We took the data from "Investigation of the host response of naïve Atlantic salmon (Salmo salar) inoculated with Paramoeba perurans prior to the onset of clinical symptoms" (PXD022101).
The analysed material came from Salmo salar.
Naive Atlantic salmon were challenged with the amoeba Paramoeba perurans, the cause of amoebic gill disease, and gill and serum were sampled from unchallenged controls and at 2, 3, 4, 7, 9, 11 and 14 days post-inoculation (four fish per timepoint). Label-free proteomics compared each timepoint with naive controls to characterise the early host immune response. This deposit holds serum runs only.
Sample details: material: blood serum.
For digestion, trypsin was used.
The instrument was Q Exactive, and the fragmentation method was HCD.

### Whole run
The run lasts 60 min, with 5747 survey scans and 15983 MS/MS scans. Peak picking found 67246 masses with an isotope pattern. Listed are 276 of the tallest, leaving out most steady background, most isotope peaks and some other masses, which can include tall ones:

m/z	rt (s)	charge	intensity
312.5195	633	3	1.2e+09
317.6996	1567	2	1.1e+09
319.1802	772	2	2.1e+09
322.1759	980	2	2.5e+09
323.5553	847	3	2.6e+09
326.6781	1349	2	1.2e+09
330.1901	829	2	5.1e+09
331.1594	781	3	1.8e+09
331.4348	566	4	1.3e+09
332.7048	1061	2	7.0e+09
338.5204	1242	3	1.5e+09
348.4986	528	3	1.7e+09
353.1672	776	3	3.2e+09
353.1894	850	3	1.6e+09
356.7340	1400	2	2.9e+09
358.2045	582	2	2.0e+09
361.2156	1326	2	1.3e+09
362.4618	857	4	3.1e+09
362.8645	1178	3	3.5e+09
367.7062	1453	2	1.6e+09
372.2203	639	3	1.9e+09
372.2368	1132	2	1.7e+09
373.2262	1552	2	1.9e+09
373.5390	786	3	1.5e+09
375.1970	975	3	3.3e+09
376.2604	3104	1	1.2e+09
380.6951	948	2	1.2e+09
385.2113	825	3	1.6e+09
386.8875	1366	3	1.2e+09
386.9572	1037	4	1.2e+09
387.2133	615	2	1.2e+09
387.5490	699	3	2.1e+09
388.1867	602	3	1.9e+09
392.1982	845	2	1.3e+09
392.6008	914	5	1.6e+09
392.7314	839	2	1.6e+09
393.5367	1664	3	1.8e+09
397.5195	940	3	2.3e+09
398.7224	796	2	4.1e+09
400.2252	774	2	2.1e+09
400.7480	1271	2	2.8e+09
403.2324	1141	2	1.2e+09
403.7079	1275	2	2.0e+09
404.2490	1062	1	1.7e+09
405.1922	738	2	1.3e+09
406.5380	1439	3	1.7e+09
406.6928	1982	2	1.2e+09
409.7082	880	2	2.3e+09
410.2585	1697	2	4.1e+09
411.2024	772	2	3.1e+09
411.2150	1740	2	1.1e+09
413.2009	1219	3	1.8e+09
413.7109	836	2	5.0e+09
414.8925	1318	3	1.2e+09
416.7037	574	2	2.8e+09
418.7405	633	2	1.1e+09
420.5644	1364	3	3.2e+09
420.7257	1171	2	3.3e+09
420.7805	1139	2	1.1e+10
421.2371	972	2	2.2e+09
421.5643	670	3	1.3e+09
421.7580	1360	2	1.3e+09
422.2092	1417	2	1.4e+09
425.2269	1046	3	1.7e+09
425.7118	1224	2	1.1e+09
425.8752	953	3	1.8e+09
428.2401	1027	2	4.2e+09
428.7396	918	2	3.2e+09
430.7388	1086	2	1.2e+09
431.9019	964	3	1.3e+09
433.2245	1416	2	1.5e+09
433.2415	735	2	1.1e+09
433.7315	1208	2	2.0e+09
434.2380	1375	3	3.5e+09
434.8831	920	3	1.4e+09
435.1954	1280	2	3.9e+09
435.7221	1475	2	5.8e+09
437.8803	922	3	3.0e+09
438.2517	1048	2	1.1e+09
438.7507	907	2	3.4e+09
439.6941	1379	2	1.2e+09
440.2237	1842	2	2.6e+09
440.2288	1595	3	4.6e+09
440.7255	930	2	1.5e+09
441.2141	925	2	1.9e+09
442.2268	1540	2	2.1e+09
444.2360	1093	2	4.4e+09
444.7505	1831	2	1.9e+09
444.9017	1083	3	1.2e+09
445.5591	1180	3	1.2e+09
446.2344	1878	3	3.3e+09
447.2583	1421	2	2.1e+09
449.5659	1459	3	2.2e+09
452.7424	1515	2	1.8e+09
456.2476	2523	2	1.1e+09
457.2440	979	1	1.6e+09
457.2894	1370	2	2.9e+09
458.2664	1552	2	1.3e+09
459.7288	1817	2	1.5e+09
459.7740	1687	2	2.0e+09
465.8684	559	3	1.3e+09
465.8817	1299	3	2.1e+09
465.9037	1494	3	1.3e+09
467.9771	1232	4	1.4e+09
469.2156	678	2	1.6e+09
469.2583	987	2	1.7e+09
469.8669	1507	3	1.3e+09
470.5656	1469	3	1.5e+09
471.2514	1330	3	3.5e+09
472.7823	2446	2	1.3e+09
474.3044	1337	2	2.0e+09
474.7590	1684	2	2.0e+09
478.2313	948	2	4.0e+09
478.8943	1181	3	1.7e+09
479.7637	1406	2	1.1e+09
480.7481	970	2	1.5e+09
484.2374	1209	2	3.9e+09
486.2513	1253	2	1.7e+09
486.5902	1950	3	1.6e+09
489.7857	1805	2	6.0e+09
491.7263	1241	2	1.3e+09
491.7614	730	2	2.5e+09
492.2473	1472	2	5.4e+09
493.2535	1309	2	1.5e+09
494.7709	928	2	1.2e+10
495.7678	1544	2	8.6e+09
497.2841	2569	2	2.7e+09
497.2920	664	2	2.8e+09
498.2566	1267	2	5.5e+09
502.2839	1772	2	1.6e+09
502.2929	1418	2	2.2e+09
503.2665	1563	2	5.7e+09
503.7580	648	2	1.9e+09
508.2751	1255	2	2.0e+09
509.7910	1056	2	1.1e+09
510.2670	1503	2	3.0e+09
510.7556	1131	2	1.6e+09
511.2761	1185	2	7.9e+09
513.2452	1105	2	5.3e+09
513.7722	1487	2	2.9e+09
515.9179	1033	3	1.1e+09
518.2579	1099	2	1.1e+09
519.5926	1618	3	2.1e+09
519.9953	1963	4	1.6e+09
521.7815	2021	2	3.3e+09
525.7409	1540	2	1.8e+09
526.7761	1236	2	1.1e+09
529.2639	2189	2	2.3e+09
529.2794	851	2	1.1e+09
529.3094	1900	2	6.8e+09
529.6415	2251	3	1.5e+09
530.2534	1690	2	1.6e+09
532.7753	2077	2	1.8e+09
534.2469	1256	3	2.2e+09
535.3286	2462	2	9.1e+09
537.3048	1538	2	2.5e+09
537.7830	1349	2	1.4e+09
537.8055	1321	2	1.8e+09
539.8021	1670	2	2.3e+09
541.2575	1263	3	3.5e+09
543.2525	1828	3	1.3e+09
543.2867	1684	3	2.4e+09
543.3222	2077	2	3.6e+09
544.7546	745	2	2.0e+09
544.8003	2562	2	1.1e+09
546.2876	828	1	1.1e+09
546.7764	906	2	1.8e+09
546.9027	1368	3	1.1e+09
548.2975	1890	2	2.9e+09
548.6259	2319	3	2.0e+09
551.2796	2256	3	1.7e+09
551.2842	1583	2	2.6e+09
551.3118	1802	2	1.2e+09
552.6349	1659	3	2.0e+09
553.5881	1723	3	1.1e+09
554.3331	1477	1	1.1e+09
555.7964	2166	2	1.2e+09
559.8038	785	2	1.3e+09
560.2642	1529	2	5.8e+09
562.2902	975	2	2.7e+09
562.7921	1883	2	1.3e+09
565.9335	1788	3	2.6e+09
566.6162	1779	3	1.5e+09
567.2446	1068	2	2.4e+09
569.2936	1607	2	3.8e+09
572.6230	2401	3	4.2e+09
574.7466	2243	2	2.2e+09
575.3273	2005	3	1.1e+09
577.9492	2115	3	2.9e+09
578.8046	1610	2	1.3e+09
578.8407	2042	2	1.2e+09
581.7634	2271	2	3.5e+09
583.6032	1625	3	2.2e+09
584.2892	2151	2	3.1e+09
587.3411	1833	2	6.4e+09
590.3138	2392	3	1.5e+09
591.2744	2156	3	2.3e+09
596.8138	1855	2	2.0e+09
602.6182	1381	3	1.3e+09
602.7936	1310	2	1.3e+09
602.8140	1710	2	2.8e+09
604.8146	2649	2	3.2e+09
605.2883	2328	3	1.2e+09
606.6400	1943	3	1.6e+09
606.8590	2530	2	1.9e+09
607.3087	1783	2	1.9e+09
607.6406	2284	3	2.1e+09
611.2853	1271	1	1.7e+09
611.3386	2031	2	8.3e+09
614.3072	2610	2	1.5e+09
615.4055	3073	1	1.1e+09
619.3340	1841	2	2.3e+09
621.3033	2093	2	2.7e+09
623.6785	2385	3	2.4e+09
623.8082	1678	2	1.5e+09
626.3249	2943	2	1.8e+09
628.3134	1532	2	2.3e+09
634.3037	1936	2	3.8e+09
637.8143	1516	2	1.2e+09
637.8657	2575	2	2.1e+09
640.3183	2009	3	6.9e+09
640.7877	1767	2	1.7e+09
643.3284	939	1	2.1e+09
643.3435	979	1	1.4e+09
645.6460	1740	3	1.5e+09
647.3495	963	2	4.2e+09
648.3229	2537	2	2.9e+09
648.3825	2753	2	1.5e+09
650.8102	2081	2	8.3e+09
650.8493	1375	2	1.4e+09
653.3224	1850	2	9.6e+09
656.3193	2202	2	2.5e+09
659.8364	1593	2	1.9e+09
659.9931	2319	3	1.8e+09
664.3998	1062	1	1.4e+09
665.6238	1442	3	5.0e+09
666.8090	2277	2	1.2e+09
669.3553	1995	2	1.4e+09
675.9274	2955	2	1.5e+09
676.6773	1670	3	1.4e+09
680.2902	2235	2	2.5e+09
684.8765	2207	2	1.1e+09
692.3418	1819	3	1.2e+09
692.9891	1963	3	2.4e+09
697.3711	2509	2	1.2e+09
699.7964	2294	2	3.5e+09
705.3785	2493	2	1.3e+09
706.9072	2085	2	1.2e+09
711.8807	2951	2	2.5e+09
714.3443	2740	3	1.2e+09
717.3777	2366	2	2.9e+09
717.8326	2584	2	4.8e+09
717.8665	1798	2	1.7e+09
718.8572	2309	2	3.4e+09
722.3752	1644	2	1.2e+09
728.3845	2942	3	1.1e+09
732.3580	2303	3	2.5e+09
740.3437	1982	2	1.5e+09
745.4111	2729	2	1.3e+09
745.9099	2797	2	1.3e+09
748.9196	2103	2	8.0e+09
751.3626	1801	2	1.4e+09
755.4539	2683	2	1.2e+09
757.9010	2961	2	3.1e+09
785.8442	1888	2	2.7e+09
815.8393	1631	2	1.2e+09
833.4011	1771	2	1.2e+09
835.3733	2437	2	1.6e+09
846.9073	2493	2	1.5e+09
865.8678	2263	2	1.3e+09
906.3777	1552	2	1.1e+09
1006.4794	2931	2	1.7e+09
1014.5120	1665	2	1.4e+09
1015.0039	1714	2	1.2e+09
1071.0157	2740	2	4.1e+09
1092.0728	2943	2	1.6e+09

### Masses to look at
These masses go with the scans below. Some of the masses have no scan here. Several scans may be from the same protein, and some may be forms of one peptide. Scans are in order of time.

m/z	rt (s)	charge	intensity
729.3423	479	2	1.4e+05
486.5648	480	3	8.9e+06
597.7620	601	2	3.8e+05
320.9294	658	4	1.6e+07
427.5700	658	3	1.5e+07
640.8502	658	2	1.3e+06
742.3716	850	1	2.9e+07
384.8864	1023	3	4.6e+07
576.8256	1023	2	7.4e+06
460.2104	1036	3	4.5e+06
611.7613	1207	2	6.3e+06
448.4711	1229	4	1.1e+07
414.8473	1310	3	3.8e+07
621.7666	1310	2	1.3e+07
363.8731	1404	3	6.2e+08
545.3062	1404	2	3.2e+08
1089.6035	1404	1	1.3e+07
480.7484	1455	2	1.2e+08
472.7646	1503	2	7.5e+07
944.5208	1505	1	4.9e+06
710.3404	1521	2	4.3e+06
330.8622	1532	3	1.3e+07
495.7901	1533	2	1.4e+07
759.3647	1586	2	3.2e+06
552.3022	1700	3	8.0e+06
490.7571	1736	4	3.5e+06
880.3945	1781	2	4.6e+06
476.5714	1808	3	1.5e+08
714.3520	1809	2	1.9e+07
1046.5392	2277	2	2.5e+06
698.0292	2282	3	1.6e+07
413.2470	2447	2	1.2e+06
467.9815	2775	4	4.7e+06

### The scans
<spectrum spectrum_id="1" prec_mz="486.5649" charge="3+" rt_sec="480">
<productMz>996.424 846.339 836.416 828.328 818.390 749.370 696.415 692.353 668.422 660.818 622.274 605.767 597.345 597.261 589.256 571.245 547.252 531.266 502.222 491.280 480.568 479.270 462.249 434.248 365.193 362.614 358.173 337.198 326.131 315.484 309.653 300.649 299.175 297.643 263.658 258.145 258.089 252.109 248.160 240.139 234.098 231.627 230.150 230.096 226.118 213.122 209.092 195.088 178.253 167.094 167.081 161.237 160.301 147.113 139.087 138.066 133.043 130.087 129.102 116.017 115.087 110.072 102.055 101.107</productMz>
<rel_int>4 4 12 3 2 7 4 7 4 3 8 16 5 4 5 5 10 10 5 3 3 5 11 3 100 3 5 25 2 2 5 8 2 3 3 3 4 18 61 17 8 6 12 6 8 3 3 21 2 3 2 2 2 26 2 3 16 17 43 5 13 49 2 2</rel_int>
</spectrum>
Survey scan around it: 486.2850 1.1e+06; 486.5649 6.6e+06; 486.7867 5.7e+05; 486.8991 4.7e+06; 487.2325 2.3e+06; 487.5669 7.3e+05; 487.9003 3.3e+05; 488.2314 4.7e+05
Interpreted peaks: 101.11 is Imm-K | 110.07 is Imm-H | 129.10 is y1-H2O+ | 130.09 is y1-NH3+ | 133.04 is Imm-C(cam) | 147.11 is y1+ | 167.09 is a2+ | 195.09 is b2+ | 230.10 is PC[+57.0215]-CO internal | 230.15 is y2-H2O+ | 231.63 is b5++ | 234.10 is b3-H2O+ | 248.16 is y2+ | 252.11 is b3+ | 258.09 is PC[+57.0215] internal | 337.20 is a4+ | 358.17 is NKD internal | 365.19 is b4+ | 434.25 is a5+ | 462.25 is b5+ | 480.57 is precursor-H2O+++ | 491.28 is y4+ | 547.25 is y10++ | 597.26 is b12-NH3++ | 605.77 is b12++ | 622.27 is b6+ | 660.82 is y13++ | 692.35 is y6+ | 749.37 is y7+ | 818.39 is y8-H2O+ | 836.42 is y8+ | 996.42 is y9+
Interpretation: HGGLPC[+57.0215]SGSNKDTK (99%)
Source protein: Properdin (LOC106566833, A0A1S3LII4)

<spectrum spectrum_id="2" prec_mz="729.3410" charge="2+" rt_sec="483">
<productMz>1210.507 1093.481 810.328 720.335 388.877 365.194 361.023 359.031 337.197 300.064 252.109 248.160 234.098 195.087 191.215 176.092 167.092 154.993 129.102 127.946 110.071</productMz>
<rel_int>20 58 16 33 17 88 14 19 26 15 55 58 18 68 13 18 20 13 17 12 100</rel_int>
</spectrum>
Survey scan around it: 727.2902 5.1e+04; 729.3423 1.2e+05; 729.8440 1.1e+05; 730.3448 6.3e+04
The same neutral mass as scan 1, at another charge and at about the same time. Shared peaks include that scan's b2+, b3+, b4+ and y2+.
Interpreted peaks: 110.07 is Imm-H | 129.10 is y1-H2O+ | 167.09 is a2+ | 195.09 is b2+ | 234.10 is b3-H2O+ | 248.16 is y2+ | 252.11 is b3+ | 337.20 is a4+ | 365.19 is b4+ | 720.34 is precursor-H2O++ | 1093.48 is y10+ | 1210.51 is b12+
Interpretation: HGGLPC[+57.0215]SGSNKDTK (90%)
Source protein: Properdin (LOC106566833, A0A1S3LII4)

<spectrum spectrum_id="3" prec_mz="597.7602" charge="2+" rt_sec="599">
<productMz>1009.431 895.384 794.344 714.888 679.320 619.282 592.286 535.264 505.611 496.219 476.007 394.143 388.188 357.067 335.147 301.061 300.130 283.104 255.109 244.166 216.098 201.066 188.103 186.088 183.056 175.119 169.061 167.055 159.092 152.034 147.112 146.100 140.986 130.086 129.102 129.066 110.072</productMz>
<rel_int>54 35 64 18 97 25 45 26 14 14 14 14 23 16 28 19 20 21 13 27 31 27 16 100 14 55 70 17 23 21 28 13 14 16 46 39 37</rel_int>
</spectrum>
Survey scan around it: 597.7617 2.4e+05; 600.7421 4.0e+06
Interpreted peaks: 169.06 is b2-NH3+ | 175.12 is y1+ | 186.09 is b2+ | 188.10 is NT-CO internal | 216.10 is NT internal | 283.10 is b3-NH3+ | 300.13 is b3+ | 335.15 is y2+ | 496.22 is y9-H2O++ | 535.26 is y4+ | 592.29 is y5+ | 679.32 is y6+ | 794.34 is y7+ | 895.38 is y8+ | 1009.43 is y9+
Interpretation: GQNTDSGSIC[+57.0215]R (99%)
Source protein: Xaa-Pro dipeptidase (LOC106562343, A0A1S3KVJ7)

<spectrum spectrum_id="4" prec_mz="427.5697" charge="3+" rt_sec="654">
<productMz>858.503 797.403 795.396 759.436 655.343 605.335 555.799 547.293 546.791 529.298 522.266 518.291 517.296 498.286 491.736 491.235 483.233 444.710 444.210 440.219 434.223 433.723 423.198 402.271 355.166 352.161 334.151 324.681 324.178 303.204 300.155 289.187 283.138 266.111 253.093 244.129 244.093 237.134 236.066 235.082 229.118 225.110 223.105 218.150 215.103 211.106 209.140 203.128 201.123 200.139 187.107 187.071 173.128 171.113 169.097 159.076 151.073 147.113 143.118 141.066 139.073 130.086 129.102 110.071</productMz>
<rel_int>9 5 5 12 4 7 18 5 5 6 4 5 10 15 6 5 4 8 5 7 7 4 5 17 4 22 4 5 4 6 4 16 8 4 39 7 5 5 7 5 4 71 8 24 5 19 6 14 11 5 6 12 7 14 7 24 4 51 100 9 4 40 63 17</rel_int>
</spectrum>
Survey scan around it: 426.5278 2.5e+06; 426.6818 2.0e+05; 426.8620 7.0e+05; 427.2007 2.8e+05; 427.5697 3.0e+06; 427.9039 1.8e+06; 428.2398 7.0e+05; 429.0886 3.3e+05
Interpreted peaks: 110.07 is Imm-H | 129.10 is y1-H2O+ | 130.09 is y1-NH3+ | 143.12 is a2+ | 147.11 is y1+ | 171.11 is b2+ | 187.11 is VD-CO internal | 200.14 is y2-H2O+ | 201.12 is y2-NH3+ | 209.14 is HV-CO internal | 215.10 is VD internal | 218.15 is y2+ | 229.12 is DI internal | 237.13 is HV internal | 244.13 is KD internal | 253.09 is DH internal | 289.19 is y3+ | 300.16 is DIA internal | 352.16 is VDH internal | 402.27 is y4+ | 423.20 is b4+ | 440.22 is b8++ | 498.29 is y9++ | 517.30 is y5+ | 522.27 is b5+ | 546.79 is y10-H2O++ | 547.29 is y10-H2O++ iso1 | 555.80 is y10++ | 605.34 is y11++ | 759.44 is y7+ | 858.50 is y8+
Interpretation: AVDHVNKDIAAK (99%)
Source protein: Beta-enolase (ENO3, B5DGQ7)

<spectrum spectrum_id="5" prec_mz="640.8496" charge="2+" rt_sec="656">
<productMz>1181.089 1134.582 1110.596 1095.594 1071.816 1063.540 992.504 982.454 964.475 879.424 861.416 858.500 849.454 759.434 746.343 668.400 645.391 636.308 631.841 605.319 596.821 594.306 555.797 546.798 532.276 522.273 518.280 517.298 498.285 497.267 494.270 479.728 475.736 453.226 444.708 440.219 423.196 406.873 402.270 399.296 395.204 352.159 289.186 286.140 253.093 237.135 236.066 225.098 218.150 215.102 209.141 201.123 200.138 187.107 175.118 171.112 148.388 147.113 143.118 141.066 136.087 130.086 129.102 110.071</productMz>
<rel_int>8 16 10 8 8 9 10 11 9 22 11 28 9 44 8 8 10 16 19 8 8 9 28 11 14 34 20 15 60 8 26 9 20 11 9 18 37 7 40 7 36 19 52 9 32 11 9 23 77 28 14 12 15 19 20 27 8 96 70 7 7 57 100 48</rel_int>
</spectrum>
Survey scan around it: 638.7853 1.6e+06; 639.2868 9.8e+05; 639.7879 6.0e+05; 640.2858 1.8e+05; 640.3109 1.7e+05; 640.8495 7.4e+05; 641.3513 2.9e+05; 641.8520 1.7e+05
Same neutral mass as scan 4, at another charge and at about the same time. Recurring here: that scan's y2+, y3+, y4+, y5+, y7+, y8+, y9++ and y10++.
Interpreted peaks: 110.07 is Imm-H | 129.10 is y1-H2O+ | 130.09 is y1-NH3+ | 143.12 is a2+ | 147.11 is y1+ | 171.11 is b2+ | 187.11 is VD-CO internal | 200.14 is y2-H2O+ | 201.12 is y2-NH3+ | 209.14 is HV-CO internal | 215.10 is VD internal | 218.15 is y2+ | 225.10 is DH-CO internal | 237.14 is HV internal | 253.09 is DH internal | 286.14 is b3+ | 289.19 is y3+ | 352.16 is VDH internal | 395.20 is a4+ | 402.27 is y4+ | 423.20 is b4+ | 440.22 is b8++ | 494.27 is a5+ | 498.29 is y9++ | 517.30 is y5+ | 522.27 is b5+ | 532.28 is b10++ | 546.80 is y10-H2O++ | 555.80 is y10++ | 596.82 is y11-NH3++ | 631.84 is precursor-H2O++ | 636.31 is b6+ | 645.39 is y6+ | 759.43 is y7+ | 858.50 is y8+ | 861.42 is b8-H2O+ | 879.42 is b8+ | 992.50 is b9+ | 1063.54 is b10+ | 1110.60 is y10+ | 1134.58 is b11+
Interpretation: AVDHVNKDIAAK (99%)
Source protein: Beta-enolase (ENO3, B5DGQ7)

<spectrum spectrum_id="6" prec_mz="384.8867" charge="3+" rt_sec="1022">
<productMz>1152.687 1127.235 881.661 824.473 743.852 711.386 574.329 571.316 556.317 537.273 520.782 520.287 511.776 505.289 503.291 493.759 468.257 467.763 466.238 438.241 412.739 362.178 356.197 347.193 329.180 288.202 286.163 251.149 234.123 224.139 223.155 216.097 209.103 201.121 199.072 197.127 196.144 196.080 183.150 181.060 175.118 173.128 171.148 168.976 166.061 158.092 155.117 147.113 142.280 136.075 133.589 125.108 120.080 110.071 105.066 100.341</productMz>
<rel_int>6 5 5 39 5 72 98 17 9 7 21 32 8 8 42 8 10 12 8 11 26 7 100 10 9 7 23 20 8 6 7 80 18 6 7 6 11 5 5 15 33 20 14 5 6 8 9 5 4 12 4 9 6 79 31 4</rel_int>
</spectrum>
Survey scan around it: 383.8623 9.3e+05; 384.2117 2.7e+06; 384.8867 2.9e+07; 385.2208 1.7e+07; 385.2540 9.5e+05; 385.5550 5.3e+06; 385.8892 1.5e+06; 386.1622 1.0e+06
Interpreted peaks: 110.07 is Imm-H | 158.09 is y1-NH3+ | 173.13 is a2+ | 175.12 is y1+ | 201.12 is b2+ | 209.10 is HA internal | 216.10 is SQ internal | 223.16 is LH-CO internal | 251.15 is LH internal | 288.20 is y2+ | 329.18 is b3+ | 347.19 is y6-H2O++ | 356.20 is y6++ | 412.74 is y7++ | 466.24 is SQLH internal | 467.76 is y8-H2O++ | 468.26 is y8-NH3++ | 503.29 is y4+ | 511.78 is y9-NH3++ | 520.29 is y9++ | 556.32 is y5-H2O+ | 574.33 is y5+ | 711.39 is y6+ | 824.47 is y7+
Interpretation: LSQLHASQLR (99%)
Source protein: Hemoglobin subunit alpha-4 (HBA4, B5XD73) (or a close relative)

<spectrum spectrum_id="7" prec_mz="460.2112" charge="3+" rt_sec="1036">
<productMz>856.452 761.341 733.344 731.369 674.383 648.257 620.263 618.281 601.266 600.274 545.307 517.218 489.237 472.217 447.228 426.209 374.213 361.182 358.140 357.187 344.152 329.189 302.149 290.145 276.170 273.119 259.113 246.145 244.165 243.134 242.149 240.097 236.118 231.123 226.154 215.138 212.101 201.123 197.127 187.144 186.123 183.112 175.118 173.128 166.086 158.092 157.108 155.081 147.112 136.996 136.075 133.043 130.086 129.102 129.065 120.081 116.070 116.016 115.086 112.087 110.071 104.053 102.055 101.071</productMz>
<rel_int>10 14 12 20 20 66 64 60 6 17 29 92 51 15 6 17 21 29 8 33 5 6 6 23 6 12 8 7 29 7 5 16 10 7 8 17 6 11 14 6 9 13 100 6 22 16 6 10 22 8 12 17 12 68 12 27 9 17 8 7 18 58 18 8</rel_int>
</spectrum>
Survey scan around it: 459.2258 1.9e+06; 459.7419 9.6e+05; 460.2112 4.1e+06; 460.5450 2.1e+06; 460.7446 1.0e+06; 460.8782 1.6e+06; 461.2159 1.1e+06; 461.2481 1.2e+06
Interpreted peaks: 101.07 is Imm-Q | 102.06 is Imm-E | 104.05 is Imm-M | 112.09 is Imm-R-NH3 | 133.04 is Imm-C(cam) | 157.11 is y1-H2O+ | 158.09 is y1-NH3+ | 175.12 is y1+ | 215.14 is LE-CO internal | 236.12 is y4-H2O++ | 243.13 is LE internal | 259.11 is b4++ | 273.12 is y2-NH3+ | 290.15 is y2+ | 329.19 is a3+ | 344.15 is y3-NH3+ | 357.19 is b3+ | 361.18 is y3+ | 472.22 is y4-NH3+ | 489.24 is y4+ | 517.22 is b4+ | 600.27 is y5-H2O+ | 618.28 is y5+ | 620.26 is a5+ | 648.26 is b5+ | 731.37 is y6+ | 733.34 is a6+ | 761.34 is b6+
Interpretation: RAEC[+57.0215]MLEQADR (99%)
Source protein: Plastin-2 (LOC106586483, A0A1S3PNW8)

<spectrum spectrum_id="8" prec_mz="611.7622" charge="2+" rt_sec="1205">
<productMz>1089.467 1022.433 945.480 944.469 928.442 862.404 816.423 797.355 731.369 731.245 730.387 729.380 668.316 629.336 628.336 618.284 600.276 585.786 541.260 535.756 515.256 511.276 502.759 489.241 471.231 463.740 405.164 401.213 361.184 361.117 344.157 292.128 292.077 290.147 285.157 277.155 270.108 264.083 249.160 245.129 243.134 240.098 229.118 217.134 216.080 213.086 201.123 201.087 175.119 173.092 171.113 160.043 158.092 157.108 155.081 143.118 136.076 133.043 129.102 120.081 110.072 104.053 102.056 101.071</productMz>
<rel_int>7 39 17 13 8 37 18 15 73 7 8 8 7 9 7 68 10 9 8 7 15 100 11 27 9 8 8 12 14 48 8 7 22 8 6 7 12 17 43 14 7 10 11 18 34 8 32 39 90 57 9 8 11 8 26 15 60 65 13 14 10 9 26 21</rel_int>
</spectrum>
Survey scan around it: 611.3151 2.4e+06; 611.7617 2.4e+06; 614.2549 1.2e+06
Compared with scan 7, the neutral mass is about 156.10 Da lighter. Recurring here: that scan's y1+, y2+, y3+, y4+, y5+ and y6+. Moved by the same mass: that scan's b3+ to 201.09 (b2+ here), b4+ to 361.12 (b3+ here).
Interpreted peaks: 101.07 is Imm-Q | 102.06 is Imm-E | 104.05 is Imm-M | 133.04 is Imm-C(cam) | 157.11 is y1-H2O+ | 158.09 is y1-NH3+ | 173.09 is a2+ | 175.12 is y1+ | 201.09 is b2+ | 290.15 is y2+ | 344.16 is y3-NH3+ | 361.12 is b3+ | 361.18 is y3+ | 405.16 is C[+57.0215]ML internal | 471.23 is y4-H2O+ | 489.24 is y4+ | 600.28 is y5-H2O+ | 618.28 is y5+ | 731.37 is y6+ | 862.40 is y7+ | 1022.43 is y8+
Interpretation: AEC[+57.0215]MLEQADR (99%)
Source protein: Plastin-2 (LOC106586483, A0A1S3PNW8)

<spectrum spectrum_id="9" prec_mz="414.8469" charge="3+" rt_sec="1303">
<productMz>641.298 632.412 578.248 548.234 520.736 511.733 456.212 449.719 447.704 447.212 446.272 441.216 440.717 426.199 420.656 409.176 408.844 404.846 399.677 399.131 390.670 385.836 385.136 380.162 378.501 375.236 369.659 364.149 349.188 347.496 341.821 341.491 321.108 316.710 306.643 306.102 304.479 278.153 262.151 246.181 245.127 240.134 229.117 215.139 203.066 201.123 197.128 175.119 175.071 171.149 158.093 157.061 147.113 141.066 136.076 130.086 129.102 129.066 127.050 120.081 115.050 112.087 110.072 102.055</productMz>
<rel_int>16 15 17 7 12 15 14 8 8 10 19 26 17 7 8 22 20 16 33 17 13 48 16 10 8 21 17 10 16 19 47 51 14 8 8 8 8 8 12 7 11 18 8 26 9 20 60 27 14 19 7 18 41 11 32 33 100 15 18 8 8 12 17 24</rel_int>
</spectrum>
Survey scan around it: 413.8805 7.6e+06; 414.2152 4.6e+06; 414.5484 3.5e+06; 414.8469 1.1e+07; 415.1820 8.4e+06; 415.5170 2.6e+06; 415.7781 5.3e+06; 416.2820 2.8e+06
Interpreted peaks: 102.06 is Imm-E | 112.09 is Imm-R-NH3 | 158.09 is y1-NH3+ | 175.07 is a2+ | 175.12 is y1+ | 203.07 is b2+ | 245.13 is y2-NH3+ | 262.15 is y2+ | 304.48 is y8+++ | 347.50 is y9+++ | 375.24 is y3+ | 385.84 is y10+++ | 390.67 is y7-H2O++ | 399.68 is y7++ | 408.84 is precursor-H2O+++ | 409.18 is precursor-NH3+++ | 446.27 is y4+ | 447.21 is y8-H2O++ | 447.70 is y8-NH3++ | 456.21 is y8++ | 511.73 is y9-H2O++ | 520.74 is y9++ | 578.25 is y10++
Interpretation: SDEIGEQALSR + a calcium ion in place of two protons (+37.947 Da) (site open) (90%)
Source protein: Hemoglobin subunit alpha-4 (HBA4, B5XD73) (or a close relative)

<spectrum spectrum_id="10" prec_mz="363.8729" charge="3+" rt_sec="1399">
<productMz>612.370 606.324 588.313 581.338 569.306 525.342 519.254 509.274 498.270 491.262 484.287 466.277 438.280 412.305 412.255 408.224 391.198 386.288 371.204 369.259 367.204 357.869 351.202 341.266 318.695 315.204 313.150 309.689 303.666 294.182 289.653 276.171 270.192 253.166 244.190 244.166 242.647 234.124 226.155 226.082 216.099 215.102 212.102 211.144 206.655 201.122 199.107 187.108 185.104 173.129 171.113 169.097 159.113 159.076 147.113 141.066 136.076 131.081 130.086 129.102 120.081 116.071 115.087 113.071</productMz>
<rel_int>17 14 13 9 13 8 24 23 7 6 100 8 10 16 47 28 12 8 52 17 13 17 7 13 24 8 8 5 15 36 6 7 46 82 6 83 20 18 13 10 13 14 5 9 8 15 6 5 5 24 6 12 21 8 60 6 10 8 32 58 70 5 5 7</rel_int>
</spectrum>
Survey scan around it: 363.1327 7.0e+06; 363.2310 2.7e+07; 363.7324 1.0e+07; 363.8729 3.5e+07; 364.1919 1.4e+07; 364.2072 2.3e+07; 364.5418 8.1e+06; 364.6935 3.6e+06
Interpreted peaks: 120.08 is Imm-F | 129.10 is y1-H2O+ | 130.09 is y1-NH3+ | 147.11 is y1+ | 171.11 is PT-CO internal | 187.11 is VD-CO internal | 199.11 is PT internal | 215.10 is VD internal | 216.10 is TN internal | 242.65 is b4++ | 253.17 is b2-NH3+ | 270.19 is b2+ | 276.17 is y2-H2O+ | 294.18 is y2+ | 303.67 is y5++ | 313.15 is PTN internal | 341.27 is a3+ | 357.87 is precursor-H2O+++ | 369.26 is b3+ | 371.20 is RVD internal | 391.20 is y3-NH3+ | 408.22 is y3+ | 466.28 is b4-H2O+ | 484.29 is b4+ | 491.26 is y4-H2O+ | 509.27 is y4+ | 581.34 is b5+ | 588.31 is y5-H2O+ | 606.32 is y5+
Interpretation: LRVDPTNFK (99%)
Source protein: Hemoglobin subunit alpha-4 (HBA4, B5XD73) (or a close relative)

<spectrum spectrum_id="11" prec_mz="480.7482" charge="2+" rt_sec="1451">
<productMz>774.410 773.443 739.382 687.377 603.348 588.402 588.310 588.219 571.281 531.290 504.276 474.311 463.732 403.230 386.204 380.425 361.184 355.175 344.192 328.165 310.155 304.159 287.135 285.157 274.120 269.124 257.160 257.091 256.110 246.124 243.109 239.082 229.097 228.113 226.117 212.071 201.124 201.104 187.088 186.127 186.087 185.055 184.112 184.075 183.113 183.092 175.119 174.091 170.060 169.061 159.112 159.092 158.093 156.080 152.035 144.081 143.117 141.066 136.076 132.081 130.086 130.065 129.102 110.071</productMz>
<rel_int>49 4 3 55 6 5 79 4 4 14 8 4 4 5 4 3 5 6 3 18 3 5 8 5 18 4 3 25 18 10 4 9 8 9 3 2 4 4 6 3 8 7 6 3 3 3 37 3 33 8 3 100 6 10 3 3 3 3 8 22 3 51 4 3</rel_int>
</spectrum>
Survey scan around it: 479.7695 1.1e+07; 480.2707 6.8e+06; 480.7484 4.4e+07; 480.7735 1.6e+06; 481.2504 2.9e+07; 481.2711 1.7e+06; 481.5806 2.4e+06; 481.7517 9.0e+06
Interpreted peaks: 158.09 is y1-NH3+ | 159.09 is Imm-W | 175.12 is y1+ | 186.09 is GGA internal | 246.12 is a2+ | 256.11 is b2-H2O+ | 274.12 is b2+ | 285.16 is VGGA internal | 287.14 is y2-NH3+ | 304.16 is y2+ | 344.19 is y7++ | 355.18 is b3-H2O+ | 386.20 is y3-NH3+ | 403.23 is y3+ | 531.29 is y5+ | 571.28 is y6-NH3+ | 588.31 is y6+ | 687.38 is y7+ | 774.41 is y8+
Interpretation: WSVGGAVER (99%)
Source protein: Alpha-2-antiplasmin-like (LOC106603572, A0A1S3RM62)

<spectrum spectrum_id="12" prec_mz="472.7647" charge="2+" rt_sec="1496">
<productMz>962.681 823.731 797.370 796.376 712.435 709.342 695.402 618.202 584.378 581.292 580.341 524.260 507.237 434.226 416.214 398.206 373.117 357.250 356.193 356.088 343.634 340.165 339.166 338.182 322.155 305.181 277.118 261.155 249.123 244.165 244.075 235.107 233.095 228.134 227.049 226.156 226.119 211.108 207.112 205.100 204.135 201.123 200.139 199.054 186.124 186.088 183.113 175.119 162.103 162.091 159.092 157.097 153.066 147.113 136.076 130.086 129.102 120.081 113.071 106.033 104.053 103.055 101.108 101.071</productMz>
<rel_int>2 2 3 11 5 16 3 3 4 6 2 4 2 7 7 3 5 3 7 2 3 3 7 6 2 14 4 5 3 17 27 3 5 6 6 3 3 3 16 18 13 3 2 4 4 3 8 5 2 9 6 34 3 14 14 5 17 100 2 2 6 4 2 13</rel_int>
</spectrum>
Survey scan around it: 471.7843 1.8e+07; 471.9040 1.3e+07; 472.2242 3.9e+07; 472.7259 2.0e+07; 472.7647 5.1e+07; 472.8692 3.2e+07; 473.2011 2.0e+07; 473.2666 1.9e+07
Interpreted peaks: 101.07 is Imm-Q | 101.11 is Imm-K | 104.05 is Imm-M | 129.10 is y1-H2O+ | 130.09 is y1-NH3+ | 147.11 is y1+ | 205.10 is a2+ | 226.16 is y2-H2O+ | 233.10 is b2+ | 244.17 is y2+ | 357.25 is y3+ | 584.38 is y5+ | 695.40 is y6-NH3+ | 712.44 is y6+
Interpretation: TMQVQLPK (98%)
Source protein: Alpha-2-antiplasmin-like (LOC106603572, A0A1S3RM62)

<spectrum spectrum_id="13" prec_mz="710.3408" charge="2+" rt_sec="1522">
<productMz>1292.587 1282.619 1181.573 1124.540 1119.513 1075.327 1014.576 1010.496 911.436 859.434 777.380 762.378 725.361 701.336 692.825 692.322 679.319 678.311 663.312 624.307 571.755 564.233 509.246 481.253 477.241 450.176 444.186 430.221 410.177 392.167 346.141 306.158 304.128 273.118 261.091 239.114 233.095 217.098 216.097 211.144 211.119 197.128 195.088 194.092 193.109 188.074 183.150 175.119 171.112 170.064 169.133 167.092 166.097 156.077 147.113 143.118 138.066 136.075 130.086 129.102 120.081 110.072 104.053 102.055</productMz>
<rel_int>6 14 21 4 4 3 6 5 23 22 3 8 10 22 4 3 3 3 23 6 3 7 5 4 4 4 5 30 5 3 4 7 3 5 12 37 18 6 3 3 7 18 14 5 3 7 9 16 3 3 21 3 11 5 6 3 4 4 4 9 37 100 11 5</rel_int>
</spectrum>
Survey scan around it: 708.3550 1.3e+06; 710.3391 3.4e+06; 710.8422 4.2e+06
Interpreted peaks: none made
Interpretation: no confident match

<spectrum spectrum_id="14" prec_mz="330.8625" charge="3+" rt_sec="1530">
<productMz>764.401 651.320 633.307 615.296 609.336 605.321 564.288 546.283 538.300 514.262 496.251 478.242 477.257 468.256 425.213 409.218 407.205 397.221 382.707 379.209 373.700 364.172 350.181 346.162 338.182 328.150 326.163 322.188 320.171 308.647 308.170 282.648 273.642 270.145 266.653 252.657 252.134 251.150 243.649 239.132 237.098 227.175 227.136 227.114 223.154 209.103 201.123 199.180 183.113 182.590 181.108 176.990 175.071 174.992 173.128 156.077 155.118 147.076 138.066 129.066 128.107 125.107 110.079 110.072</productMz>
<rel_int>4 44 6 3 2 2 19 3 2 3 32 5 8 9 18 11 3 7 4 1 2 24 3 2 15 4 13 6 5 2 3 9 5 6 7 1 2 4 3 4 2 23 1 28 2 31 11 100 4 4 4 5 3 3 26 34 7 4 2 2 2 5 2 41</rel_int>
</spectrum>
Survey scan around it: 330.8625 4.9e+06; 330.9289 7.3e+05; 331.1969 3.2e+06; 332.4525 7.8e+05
Interpreted peaks: 110.07 is Imm-H | 138.07 is y1-H2O+ | 147.08 is SS-CO internal | 156.08 is y1+ | 173.13 is LS-CO internal | 175.07 is SS internal | 182.59 is y3++ | 183.11 is LS-H2O internal | 199.18 is a2+ | 201.12 is LS internal | 209.10 is y2-H2O+ | 223.15 is LH-CO internal | 227.11 is y2+ | 227.18 is b2+ | 239.13 is y4++ | 251.15 is LH internal | 273.64 is y5-H2O++ | 282.65 is y5++ | 320.17 is SLH-H2O internal | 322.19 is LHA internal | 326.16 is y6++ | 338.18 is SLH internal | 346.16 is y3-H2O+ | 364.17 is y3+ | 373.70 is y7-H2O++ | 382.71 is y7++ | 409.22 is SLHA internal | 425.21 is SSLH internal | 477.26 is y4+ | 546.28 is y5-H2O+ | 564.29 is y5+ | 633.31 is y6-H2O+ | 651.32 is y6+ | 764.40 is y7+
Interpretation: LLLSSLHAH (99%)
Source protein: Alpha-2-antiplasmin-like (LOC106603572, A0A1S3RM62)

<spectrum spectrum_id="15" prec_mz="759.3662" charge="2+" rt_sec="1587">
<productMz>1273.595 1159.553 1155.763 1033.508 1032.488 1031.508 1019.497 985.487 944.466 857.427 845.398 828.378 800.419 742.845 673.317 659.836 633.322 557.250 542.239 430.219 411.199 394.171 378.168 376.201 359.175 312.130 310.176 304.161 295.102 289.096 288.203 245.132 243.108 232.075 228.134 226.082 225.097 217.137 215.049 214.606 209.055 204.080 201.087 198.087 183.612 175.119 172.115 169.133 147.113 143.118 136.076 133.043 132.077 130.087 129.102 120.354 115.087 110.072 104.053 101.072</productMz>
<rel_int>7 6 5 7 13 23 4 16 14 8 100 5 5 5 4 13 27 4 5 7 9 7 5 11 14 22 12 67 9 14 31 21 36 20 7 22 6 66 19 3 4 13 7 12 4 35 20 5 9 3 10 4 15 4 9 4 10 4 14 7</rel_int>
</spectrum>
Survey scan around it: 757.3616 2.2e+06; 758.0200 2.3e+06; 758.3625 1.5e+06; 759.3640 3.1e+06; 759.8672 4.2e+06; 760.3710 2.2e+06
Interpreted peaks: 101.07 is Imm-Q | 104.05 is Imm-M | 175.12 is y1+ | 217.14 is a2+ | 228.13 is IN internal | 243.11 is NQ internal | 245.13 is b2+ | 304.16 is y2+ | 359.18 is b3+ | 633.32 is y5+ | 828.38 is y7-NH3+ | 845.40 is y7+ | 944.47 is y8+ | 1031.51 is y9+ | 1159.55 is y10+ | 1273.60 is y11+
Interpretation: MINQSVPDTIDER (99%)
Source protein: Plastin-2 (LOC106586483, A0A1S3PNW8)

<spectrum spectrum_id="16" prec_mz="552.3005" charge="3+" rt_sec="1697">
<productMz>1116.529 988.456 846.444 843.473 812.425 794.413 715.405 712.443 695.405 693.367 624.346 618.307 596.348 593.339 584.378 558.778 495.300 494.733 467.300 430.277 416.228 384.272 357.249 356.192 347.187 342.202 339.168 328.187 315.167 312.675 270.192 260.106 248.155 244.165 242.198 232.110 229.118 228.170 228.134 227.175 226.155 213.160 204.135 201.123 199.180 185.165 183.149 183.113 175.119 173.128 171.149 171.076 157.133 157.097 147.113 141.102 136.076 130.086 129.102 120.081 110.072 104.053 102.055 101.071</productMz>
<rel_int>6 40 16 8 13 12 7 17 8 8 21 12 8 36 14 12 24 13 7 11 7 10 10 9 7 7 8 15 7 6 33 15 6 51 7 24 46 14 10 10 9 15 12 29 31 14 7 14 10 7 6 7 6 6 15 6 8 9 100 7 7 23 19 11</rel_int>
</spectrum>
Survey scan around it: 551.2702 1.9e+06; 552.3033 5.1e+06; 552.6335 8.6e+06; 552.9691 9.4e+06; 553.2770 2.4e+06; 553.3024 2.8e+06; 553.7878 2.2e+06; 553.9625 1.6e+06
Against scan 12, this peptide measures about 710.36 Da heavier. The peaks in common include that scan's y1+, y2+, y3+ and y5+.
Interpreted peaks: 101.07 is Imm-Q | 102.06 is Imm-E | 104.05 is Imm-M | 129.10 is y1-H2O+ | 130.09 is y1-NH3+ | 147.11 is y1+ | 175.12 is b3-H2O++ | 226.16 is y2-H2O+ | 242.20 is a2+ | 244.17 is y2+ | 248.16 is b4++ | 270.19 is b2+ | 312.68 is b5++ | 347.19 is b6-H2O++ | 356.19 is b6++ | 357.25 is y3+ | 467.30 is y4-H2O+ | 495.30 is b4+ | 584.38 is y5+ | 596.35 is a5+ | 624.35 is b5+ | 695.41 is y6-NH3+ | 794.41 is b7-H2O+ | 812.43 is b7+ | 843.47 is y7+
Interpretation: RLPQESTMQVQLPK (99%)
Source protein: a variant or close relative of Alpha-2-antiplasmin-like (LOC106603572, A0A1S3RM62)

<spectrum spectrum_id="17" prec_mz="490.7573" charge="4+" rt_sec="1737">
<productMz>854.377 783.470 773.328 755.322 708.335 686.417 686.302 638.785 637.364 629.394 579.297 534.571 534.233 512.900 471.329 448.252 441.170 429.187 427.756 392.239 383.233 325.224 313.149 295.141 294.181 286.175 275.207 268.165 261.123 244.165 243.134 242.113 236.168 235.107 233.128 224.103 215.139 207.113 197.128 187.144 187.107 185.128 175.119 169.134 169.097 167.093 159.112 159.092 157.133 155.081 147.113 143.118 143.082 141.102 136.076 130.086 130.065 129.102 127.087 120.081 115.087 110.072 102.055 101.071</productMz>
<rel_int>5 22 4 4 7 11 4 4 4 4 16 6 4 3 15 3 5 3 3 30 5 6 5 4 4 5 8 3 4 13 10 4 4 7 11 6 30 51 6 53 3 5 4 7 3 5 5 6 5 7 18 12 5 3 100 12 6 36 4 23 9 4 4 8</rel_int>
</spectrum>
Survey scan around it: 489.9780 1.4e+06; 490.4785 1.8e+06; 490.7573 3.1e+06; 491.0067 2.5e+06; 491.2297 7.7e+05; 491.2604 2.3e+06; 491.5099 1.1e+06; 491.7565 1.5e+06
Interpreted peaks: 110.07 is Imm-H | 120.08 is Imm-F | 127.09 is PG-CO internal | 129.10 is y1-H2O+ | 130.09 is y1-NH3+ | 136.08 is Imm-Y | 141.10 is AP-CO internal | 147.11 is y1+ | 155.08 is PG internal | 159.09 is Imm-W | 159.11 is SV-CO internal | 169.10 is AP internal | 169.13 is PV-CO internal | 187.11 is SV internal | 197.13 is PV internal | 207.11 is a2+ | 224.10 is PGS-H2O internal | 235.11 is b2+ | 236.17 is y4++ | 242.11 is PGS internal | 268.17 is VAP internal | 275.21 is y2+ | 313.15 is APGS internal | 325.22 is PVK internal | 383.23 is y8-H2O++ | 392.24 is y8++ | 427.76 is y9++ | 429.19 is FSH[+57.0215] internal | 471.33 is y4+ | 629.39 is y6+ | 686.42 is y7+ | 783.47 is y8+
Interpretation: AYFSH[+57.0215]WASVAPGSAPVKK (35%)
Source protein: Hemoglobin subunit alpha-4 (HBA4, B5XD73) (or a close relative), if the peptide is right

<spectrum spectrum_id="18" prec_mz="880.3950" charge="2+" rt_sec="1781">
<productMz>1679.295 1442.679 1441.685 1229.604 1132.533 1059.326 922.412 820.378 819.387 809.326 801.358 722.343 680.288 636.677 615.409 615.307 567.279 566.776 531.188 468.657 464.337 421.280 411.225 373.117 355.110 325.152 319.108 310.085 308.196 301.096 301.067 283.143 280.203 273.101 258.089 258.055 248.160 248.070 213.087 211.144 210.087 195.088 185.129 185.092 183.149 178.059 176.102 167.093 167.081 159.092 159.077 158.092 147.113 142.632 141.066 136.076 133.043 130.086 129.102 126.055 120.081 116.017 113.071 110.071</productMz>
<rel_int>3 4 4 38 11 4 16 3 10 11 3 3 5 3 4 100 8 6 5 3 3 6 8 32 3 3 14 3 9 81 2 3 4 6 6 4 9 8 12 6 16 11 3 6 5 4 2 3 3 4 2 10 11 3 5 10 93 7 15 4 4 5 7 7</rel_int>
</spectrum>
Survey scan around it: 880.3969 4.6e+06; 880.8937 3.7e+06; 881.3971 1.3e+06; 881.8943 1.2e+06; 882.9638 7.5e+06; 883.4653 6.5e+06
Interpreted peaks: none made
Interpretation: unknown

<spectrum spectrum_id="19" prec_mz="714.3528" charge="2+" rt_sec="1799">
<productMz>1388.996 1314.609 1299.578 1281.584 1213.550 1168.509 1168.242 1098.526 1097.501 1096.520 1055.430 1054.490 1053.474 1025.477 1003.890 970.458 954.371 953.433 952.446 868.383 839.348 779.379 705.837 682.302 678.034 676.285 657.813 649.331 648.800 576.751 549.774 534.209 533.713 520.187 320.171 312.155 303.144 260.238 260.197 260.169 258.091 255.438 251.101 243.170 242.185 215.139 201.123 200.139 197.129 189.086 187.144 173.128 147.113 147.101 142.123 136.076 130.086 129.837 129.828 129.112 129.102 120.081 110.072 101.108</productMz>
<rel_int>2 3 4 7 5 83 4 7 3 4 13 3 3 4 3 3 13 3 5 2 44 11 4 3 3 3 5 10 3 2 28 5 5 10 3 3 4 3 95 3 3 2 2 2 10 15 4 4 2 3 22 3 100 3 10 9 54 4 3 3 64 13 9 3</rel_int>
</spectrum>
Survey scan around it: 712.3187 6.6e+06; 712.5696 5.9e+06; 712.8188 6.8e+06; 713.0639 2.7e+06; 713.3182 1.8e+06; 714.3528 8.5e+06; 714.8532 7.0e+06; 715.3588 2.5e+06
Interpreted peaks: 101.11 is Imm-K | 120.08 is Imm-F | 129.10 is y1-H2O+ | 129.11 is Imm-R | 130.09 is y1-NH3+ | 136.08 is Imm-Y | 147.11 is y1+ | 187.14 is a2+ | 197.13 is b2-H2O+ | 215.14 is b2+ | 242.19 is y2-H2O+ | 243.17 is y2-NH3+ | 258.09 is PC[+57.0215] internal | 260.20 is y2+ | 312.16 is b3-H2O+ | 320.17 is YR internal | 520.19 is PC[+57.0215]FD internal | 549.77 is y8++ | 648.80 is y10-H2O++ | 649.33 is b5+ | 657.81 is y10++ | 705.84 is precursor-NH3++ | 779.38 is y6+ | 1053.47 is b8+ | 1098.53 is y8+ | 1168.51 is b9+ | 1213.55 is y9+ | 1281.58 is b10+ | 1314.61 is y10+
Interpretation: ITDYRPC[+57.0215]FDIK (99%)
Source protein: Properdin (LOC106566833, A0A1S3LII4)

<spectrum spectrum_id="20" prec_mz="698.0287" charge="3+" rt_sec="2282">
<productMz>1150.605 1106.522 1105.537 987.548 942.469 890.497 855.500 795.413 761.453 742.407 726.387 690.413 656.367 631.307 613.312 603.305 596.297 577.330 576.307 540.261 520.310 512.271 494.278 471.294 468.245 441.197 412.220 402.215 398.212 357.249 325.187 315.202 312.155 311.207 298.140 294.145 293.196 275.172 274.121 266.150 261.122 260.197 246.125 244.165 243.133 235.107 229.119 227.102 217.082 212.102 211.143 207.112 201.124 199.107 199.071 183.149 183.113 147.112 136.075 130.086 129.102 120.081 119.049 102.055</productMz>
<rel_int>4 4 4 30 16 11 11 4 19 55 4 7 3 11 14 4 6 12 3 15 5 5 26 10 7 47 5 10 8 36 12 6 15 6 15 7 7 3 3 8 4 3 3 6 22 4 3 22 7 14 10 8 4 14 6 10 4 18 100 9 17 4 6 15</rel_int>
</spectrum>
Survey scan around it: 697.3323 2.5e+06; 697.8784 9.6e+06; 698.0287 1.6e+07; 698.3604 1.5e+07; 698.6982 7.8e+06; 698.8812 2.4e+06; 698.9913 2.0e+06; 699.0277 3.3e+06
Interpreted peaks: 102.06 is Imm-E | 129.10 is y1-H2O+ | 130.09 is y1-NH3+ | 136.08 is Imm-Y | 147.11 is y1+ | 183.11 is LS-H2O internal | 183.15 is IP-CO internal | 199.07 is SE-H2O internal | 199.11 is PE-CO internal | 201.12 is LS internal | 211.14 is IP internal | 212.10 is PN internal | 217.08 is SE internal | 227.10 is PE internal | 246.13 is C[+57.0215]I-CO internal | 260.20 is y2+ | 261.12 is YP internal | 274.12 is C[+57.0215]I internal | 298.14 is PEA internal | 325.19 is IPN internal | 357.25 is y3+ | 398.21 is b7-H2O++ | 402.22 is b3+ | 412.22 is PNLS internal | 468.25 is PEAIG internal | 494.28 is y9++ | 520.31 is y4+ | 577.33 is y5+ | 613.31 is b5+ | 631.31 is PEAIGY internal | 690.41 is y6+ | 726.39 is b6+ | 761.45 is y7+ | 795.41 is b7-H2O+ | 890.50 is y8+ | 942.47 is b8+ | 987.55 is y9+ | 1105.54 is b9+ | 1150.61 is y10+
Interpretation: KC[+57.0215]IPNLSEYPEAIGYPIK (99%)
Source protein: Properdin (LOC106566833, A0A1S3LII4)

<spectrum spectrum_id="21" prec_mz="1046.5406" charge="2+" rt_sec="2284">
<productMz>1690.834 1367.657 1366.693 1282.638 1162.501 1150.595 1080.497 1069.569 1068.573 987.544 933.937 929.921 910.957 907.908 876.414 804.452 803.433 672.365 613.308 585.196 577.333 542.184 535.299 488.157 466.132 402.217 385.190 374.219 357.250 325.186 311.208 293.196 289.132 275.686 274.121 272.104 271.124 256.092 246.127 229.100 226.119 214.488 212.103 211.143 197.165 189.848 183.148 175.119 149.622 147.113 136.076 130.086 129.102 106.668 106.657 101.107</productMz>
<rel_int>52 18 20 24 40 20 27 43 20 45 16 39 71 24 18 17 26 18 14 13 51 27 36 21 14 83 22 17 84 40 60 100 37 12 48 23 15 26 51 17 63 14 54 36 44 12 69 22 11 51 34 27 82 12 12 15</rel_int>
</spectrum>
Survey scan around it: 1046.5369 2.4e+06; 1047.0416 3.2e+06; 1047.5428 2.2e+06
The same neutral mass as scan 20, at another charge and at about the same time. The peaks in common include that scan's b3+, b5+, y1+, y3+, y5+ and y9+.
Interpreted peaks: 101.11 is a1+ | 129.10 is y1-H2O+ | 130.09 is y1-NH3+ | 136.08 is Imm-Y | 147.11 is y1+ | 271.12 is b2-H2O+ | 272.10 is b2-NH3+ | 289.13 is b2+ | 325.19 is IPN internal | 357.25 is y3+ | 374.22 is a3+ | 385.19 is b3-NH3+ | 402.22 is b3+ | 577.33 is y5+ | 613.31 is b5+ | 987.54 is y9+ | 1366.69 is y12+
Interpretation: KC[+57.0215]IPNLSEYPEAIGYPIK (99%)
Source protein: Properdin (LOC106566833, A0A1S3LII4)

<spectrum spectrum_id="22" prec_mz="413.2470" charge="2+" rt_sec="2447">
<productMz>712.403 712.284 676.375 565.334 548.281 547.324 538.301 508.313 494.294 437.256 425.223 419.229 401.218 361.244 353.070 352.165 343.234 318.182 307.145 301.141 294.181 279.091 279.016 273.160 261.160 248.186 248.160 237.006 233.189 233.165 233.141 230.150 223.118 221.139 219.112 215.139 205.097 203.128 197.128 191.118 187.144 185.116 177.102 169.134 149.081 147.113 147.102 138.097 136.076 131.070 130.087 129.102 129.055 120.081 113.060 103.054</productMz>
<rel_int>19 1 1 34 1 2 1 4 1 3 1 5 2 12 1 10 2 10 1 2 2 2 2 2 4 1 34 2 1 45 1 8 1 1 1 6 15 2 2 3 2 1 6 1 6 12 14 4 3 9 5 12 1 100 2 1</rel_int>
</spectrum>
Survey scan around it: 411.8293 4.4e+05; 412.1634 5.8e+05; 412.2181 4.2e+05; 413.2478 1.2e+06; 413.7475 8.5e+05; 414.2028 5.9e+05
Interpreted peaks: 120.08 is Imm-F | 129.10 is y1-H2O+ | 130.09 is y1-NH3+ | 147.11 is y1+ | 177.10 is FG-CO internal | 187.14 is LT-CO internal | 197.13 is LT-H2O internal | 205.10 is FG internal | 215.14 is LT internal | 230.15 is y2-H2O+ | 233.17 is a2+ | 248.16 is y2+ | 261.16 is b2+ | 318.18 is b3+ | 343.23 is y3-H2O+ | 352.17 is FGF internal | 361.24 is y3+ | 419.23 is GFLT internal | 508.31 is y4+ | 547.32 is y5-H2O+ | 565.33 is y5+ | 712.40 is y6+
Interpretation: LFGFLTK (99%)
Source protein: a variant or close relative of Hemoglobin subunit alpha-4 (HBA4, B5XD73)

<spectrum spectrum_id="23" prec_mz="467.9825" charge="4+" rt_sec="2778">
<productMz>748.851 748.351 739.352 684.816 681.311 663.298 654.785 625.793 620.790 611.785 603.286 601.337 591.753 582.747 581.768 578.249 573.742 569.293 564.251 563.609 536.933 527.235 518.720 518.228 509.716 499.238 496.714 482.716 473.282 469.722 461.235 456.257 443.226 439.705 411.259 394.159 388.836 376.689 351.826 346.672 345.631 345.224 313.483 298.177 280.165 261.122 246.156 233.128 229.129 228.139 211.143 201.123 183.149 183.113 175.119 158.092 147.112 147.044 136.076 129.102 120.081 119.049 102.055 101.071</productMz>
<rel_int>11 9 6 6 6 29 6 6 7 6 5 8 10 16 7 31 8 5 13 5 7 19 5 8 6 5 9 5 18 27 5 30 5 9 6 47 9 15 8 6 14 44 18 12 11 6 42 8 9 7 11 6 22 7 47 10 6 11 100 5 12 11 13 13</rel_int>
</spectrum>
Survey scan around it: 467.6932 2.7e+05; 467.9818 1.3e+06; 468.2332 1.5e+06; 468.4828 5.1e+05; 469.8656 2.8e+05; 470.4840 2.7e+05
Interpreted peaks: none made
Interpretation: unknown

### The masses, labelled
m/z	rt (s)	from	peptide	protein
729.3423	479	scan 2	HGGLPC[+57.0215]SGSNKDTK	Properdin (A0A1S3LII4)
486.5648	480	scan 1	HGGLPC[+57.0215]SGSNKDTK	Properdin (A0A1S3LII4)
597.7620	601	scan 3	GQNTDSGSIC[+57.0215]R	Xaa-Pro dipeptidase (A0A1S3KVJ7)
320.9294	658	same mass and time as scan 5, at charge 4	AVDHVNKDIAAK	ENO3
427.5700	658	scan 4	AVDHVNKDIAAK	ENO3
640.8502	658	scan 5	AVDHVNKDIAAK	ENO3
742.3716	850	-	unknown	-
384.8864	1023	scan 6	LSQLHASQLR	HBA4 (or a close relative)
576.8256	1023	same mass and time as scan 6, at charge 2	LSQLHASQLR	HBA4 (or a close relative)
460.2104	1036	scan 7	RAEC[+57.0215]MLEQADR	Plastin-2 (A0A1S3PNW8)
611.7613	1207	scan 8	AEC[+57.0215]MLEQADR	Plastin-2 (A0A1S3PNW8)
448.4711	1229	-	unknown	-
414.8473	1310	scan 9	SDEIGEQALSR with a calcium ion in place of two protons (+37.947 Da); the site is not settled	HBA4 (or a close relative)
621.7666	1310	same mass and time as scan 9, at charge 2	SDEIGEQALSR with a calcium ion in place of two protons (+37.947 Da); the site is not settled	HBA4 (or a close relative)
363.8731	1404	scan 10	LRVDPTNFK	HBA4 (or a close relative)
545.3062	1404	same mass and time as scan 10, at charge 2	LRVDPTNFK	HBA4 (or a close relative)
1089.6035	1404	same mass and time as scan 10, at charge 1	LRVDPTNFK	HBA4 (or a close relative)
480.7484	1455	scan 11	WSVGGAVER	Alpha-2-antiplasmin-like (A0A1S3RM62)
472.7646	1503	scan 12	TMQVQLPK	Alpha-2-antiplasmin-like (A0A1S3RM62)
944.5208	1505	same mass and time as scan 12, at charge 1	TMQVQLPK	Alpha-2-antiplasmin-like (A0A1S3RM62)
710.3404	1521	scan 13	unknown	-
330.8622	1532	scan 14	LLLSSLHAH	Alpha-2-antiplasmin-like (A0A1S3RM62)
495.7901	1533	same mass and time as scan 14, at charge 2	LLLSSLHAH	Alpha-2-antiplasmin-like (A0A1S3RM62)
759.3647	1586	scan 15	MINQSVPDTIDER	Plastin-2 (A0A1S3PNW8)
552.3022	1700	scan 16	RLPQESTMQVQLPK	a variant or close relative of Alpha-2-antiplasmin-like (A0A1S3RM62)
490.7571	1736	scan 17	AYFSH[+57.0215]WASVAPGSAPVKK (only a guess)	HBA4 (or a close relative), if the peptide is right
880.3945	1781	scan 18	unknown	-
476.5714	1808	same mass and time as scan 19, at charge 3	ITDYRPC[+57.0215]FDIK	Properdin (A0A1S3LII4)
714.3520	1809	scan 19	ITDYRPC[+57.0215]FDIK	Properdin (A0A1S3LII4)
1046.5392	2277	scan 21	KC[+57.0215]IPNLSEYPEAIGYPIK	Properdin (A0A1S3LII4)
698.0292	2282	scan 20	KC[+57.0215]IPNLSEYPEAIGYPIK	Properdin (A0A1S3LII4)
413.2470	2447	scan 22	LFGFLTK	a variant or close relative of HBA4
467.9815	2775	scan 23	unknown	-

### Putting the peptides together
- Scans 1, 2, 19, 20 and 21: 3 peptides of Properdin (LOC106566833, A0A1S3LII4). These scans cover residues 283-296, 355-365 and 397-414 of its 447 residues.
- Scans 6, 9, 10 and 22: 4 peptides of Hemoglobin subunit alpha-4 (HBA4, B5XD73) or of its close relatives. Scan 17 may belong here too.
- Scans 7, 8 and 15: 3 peptides of Plastin-2 (LOC106586483, A0A1S3PNW8). These scans cover residues 166-178 and 333-343 of its 626 residues.
- Scans 11, 12, 14 and 16: 4 peptides of Alpha-2-antiplasmin-like (LOC106603572, A0A1S3RM62) or of its close relatives.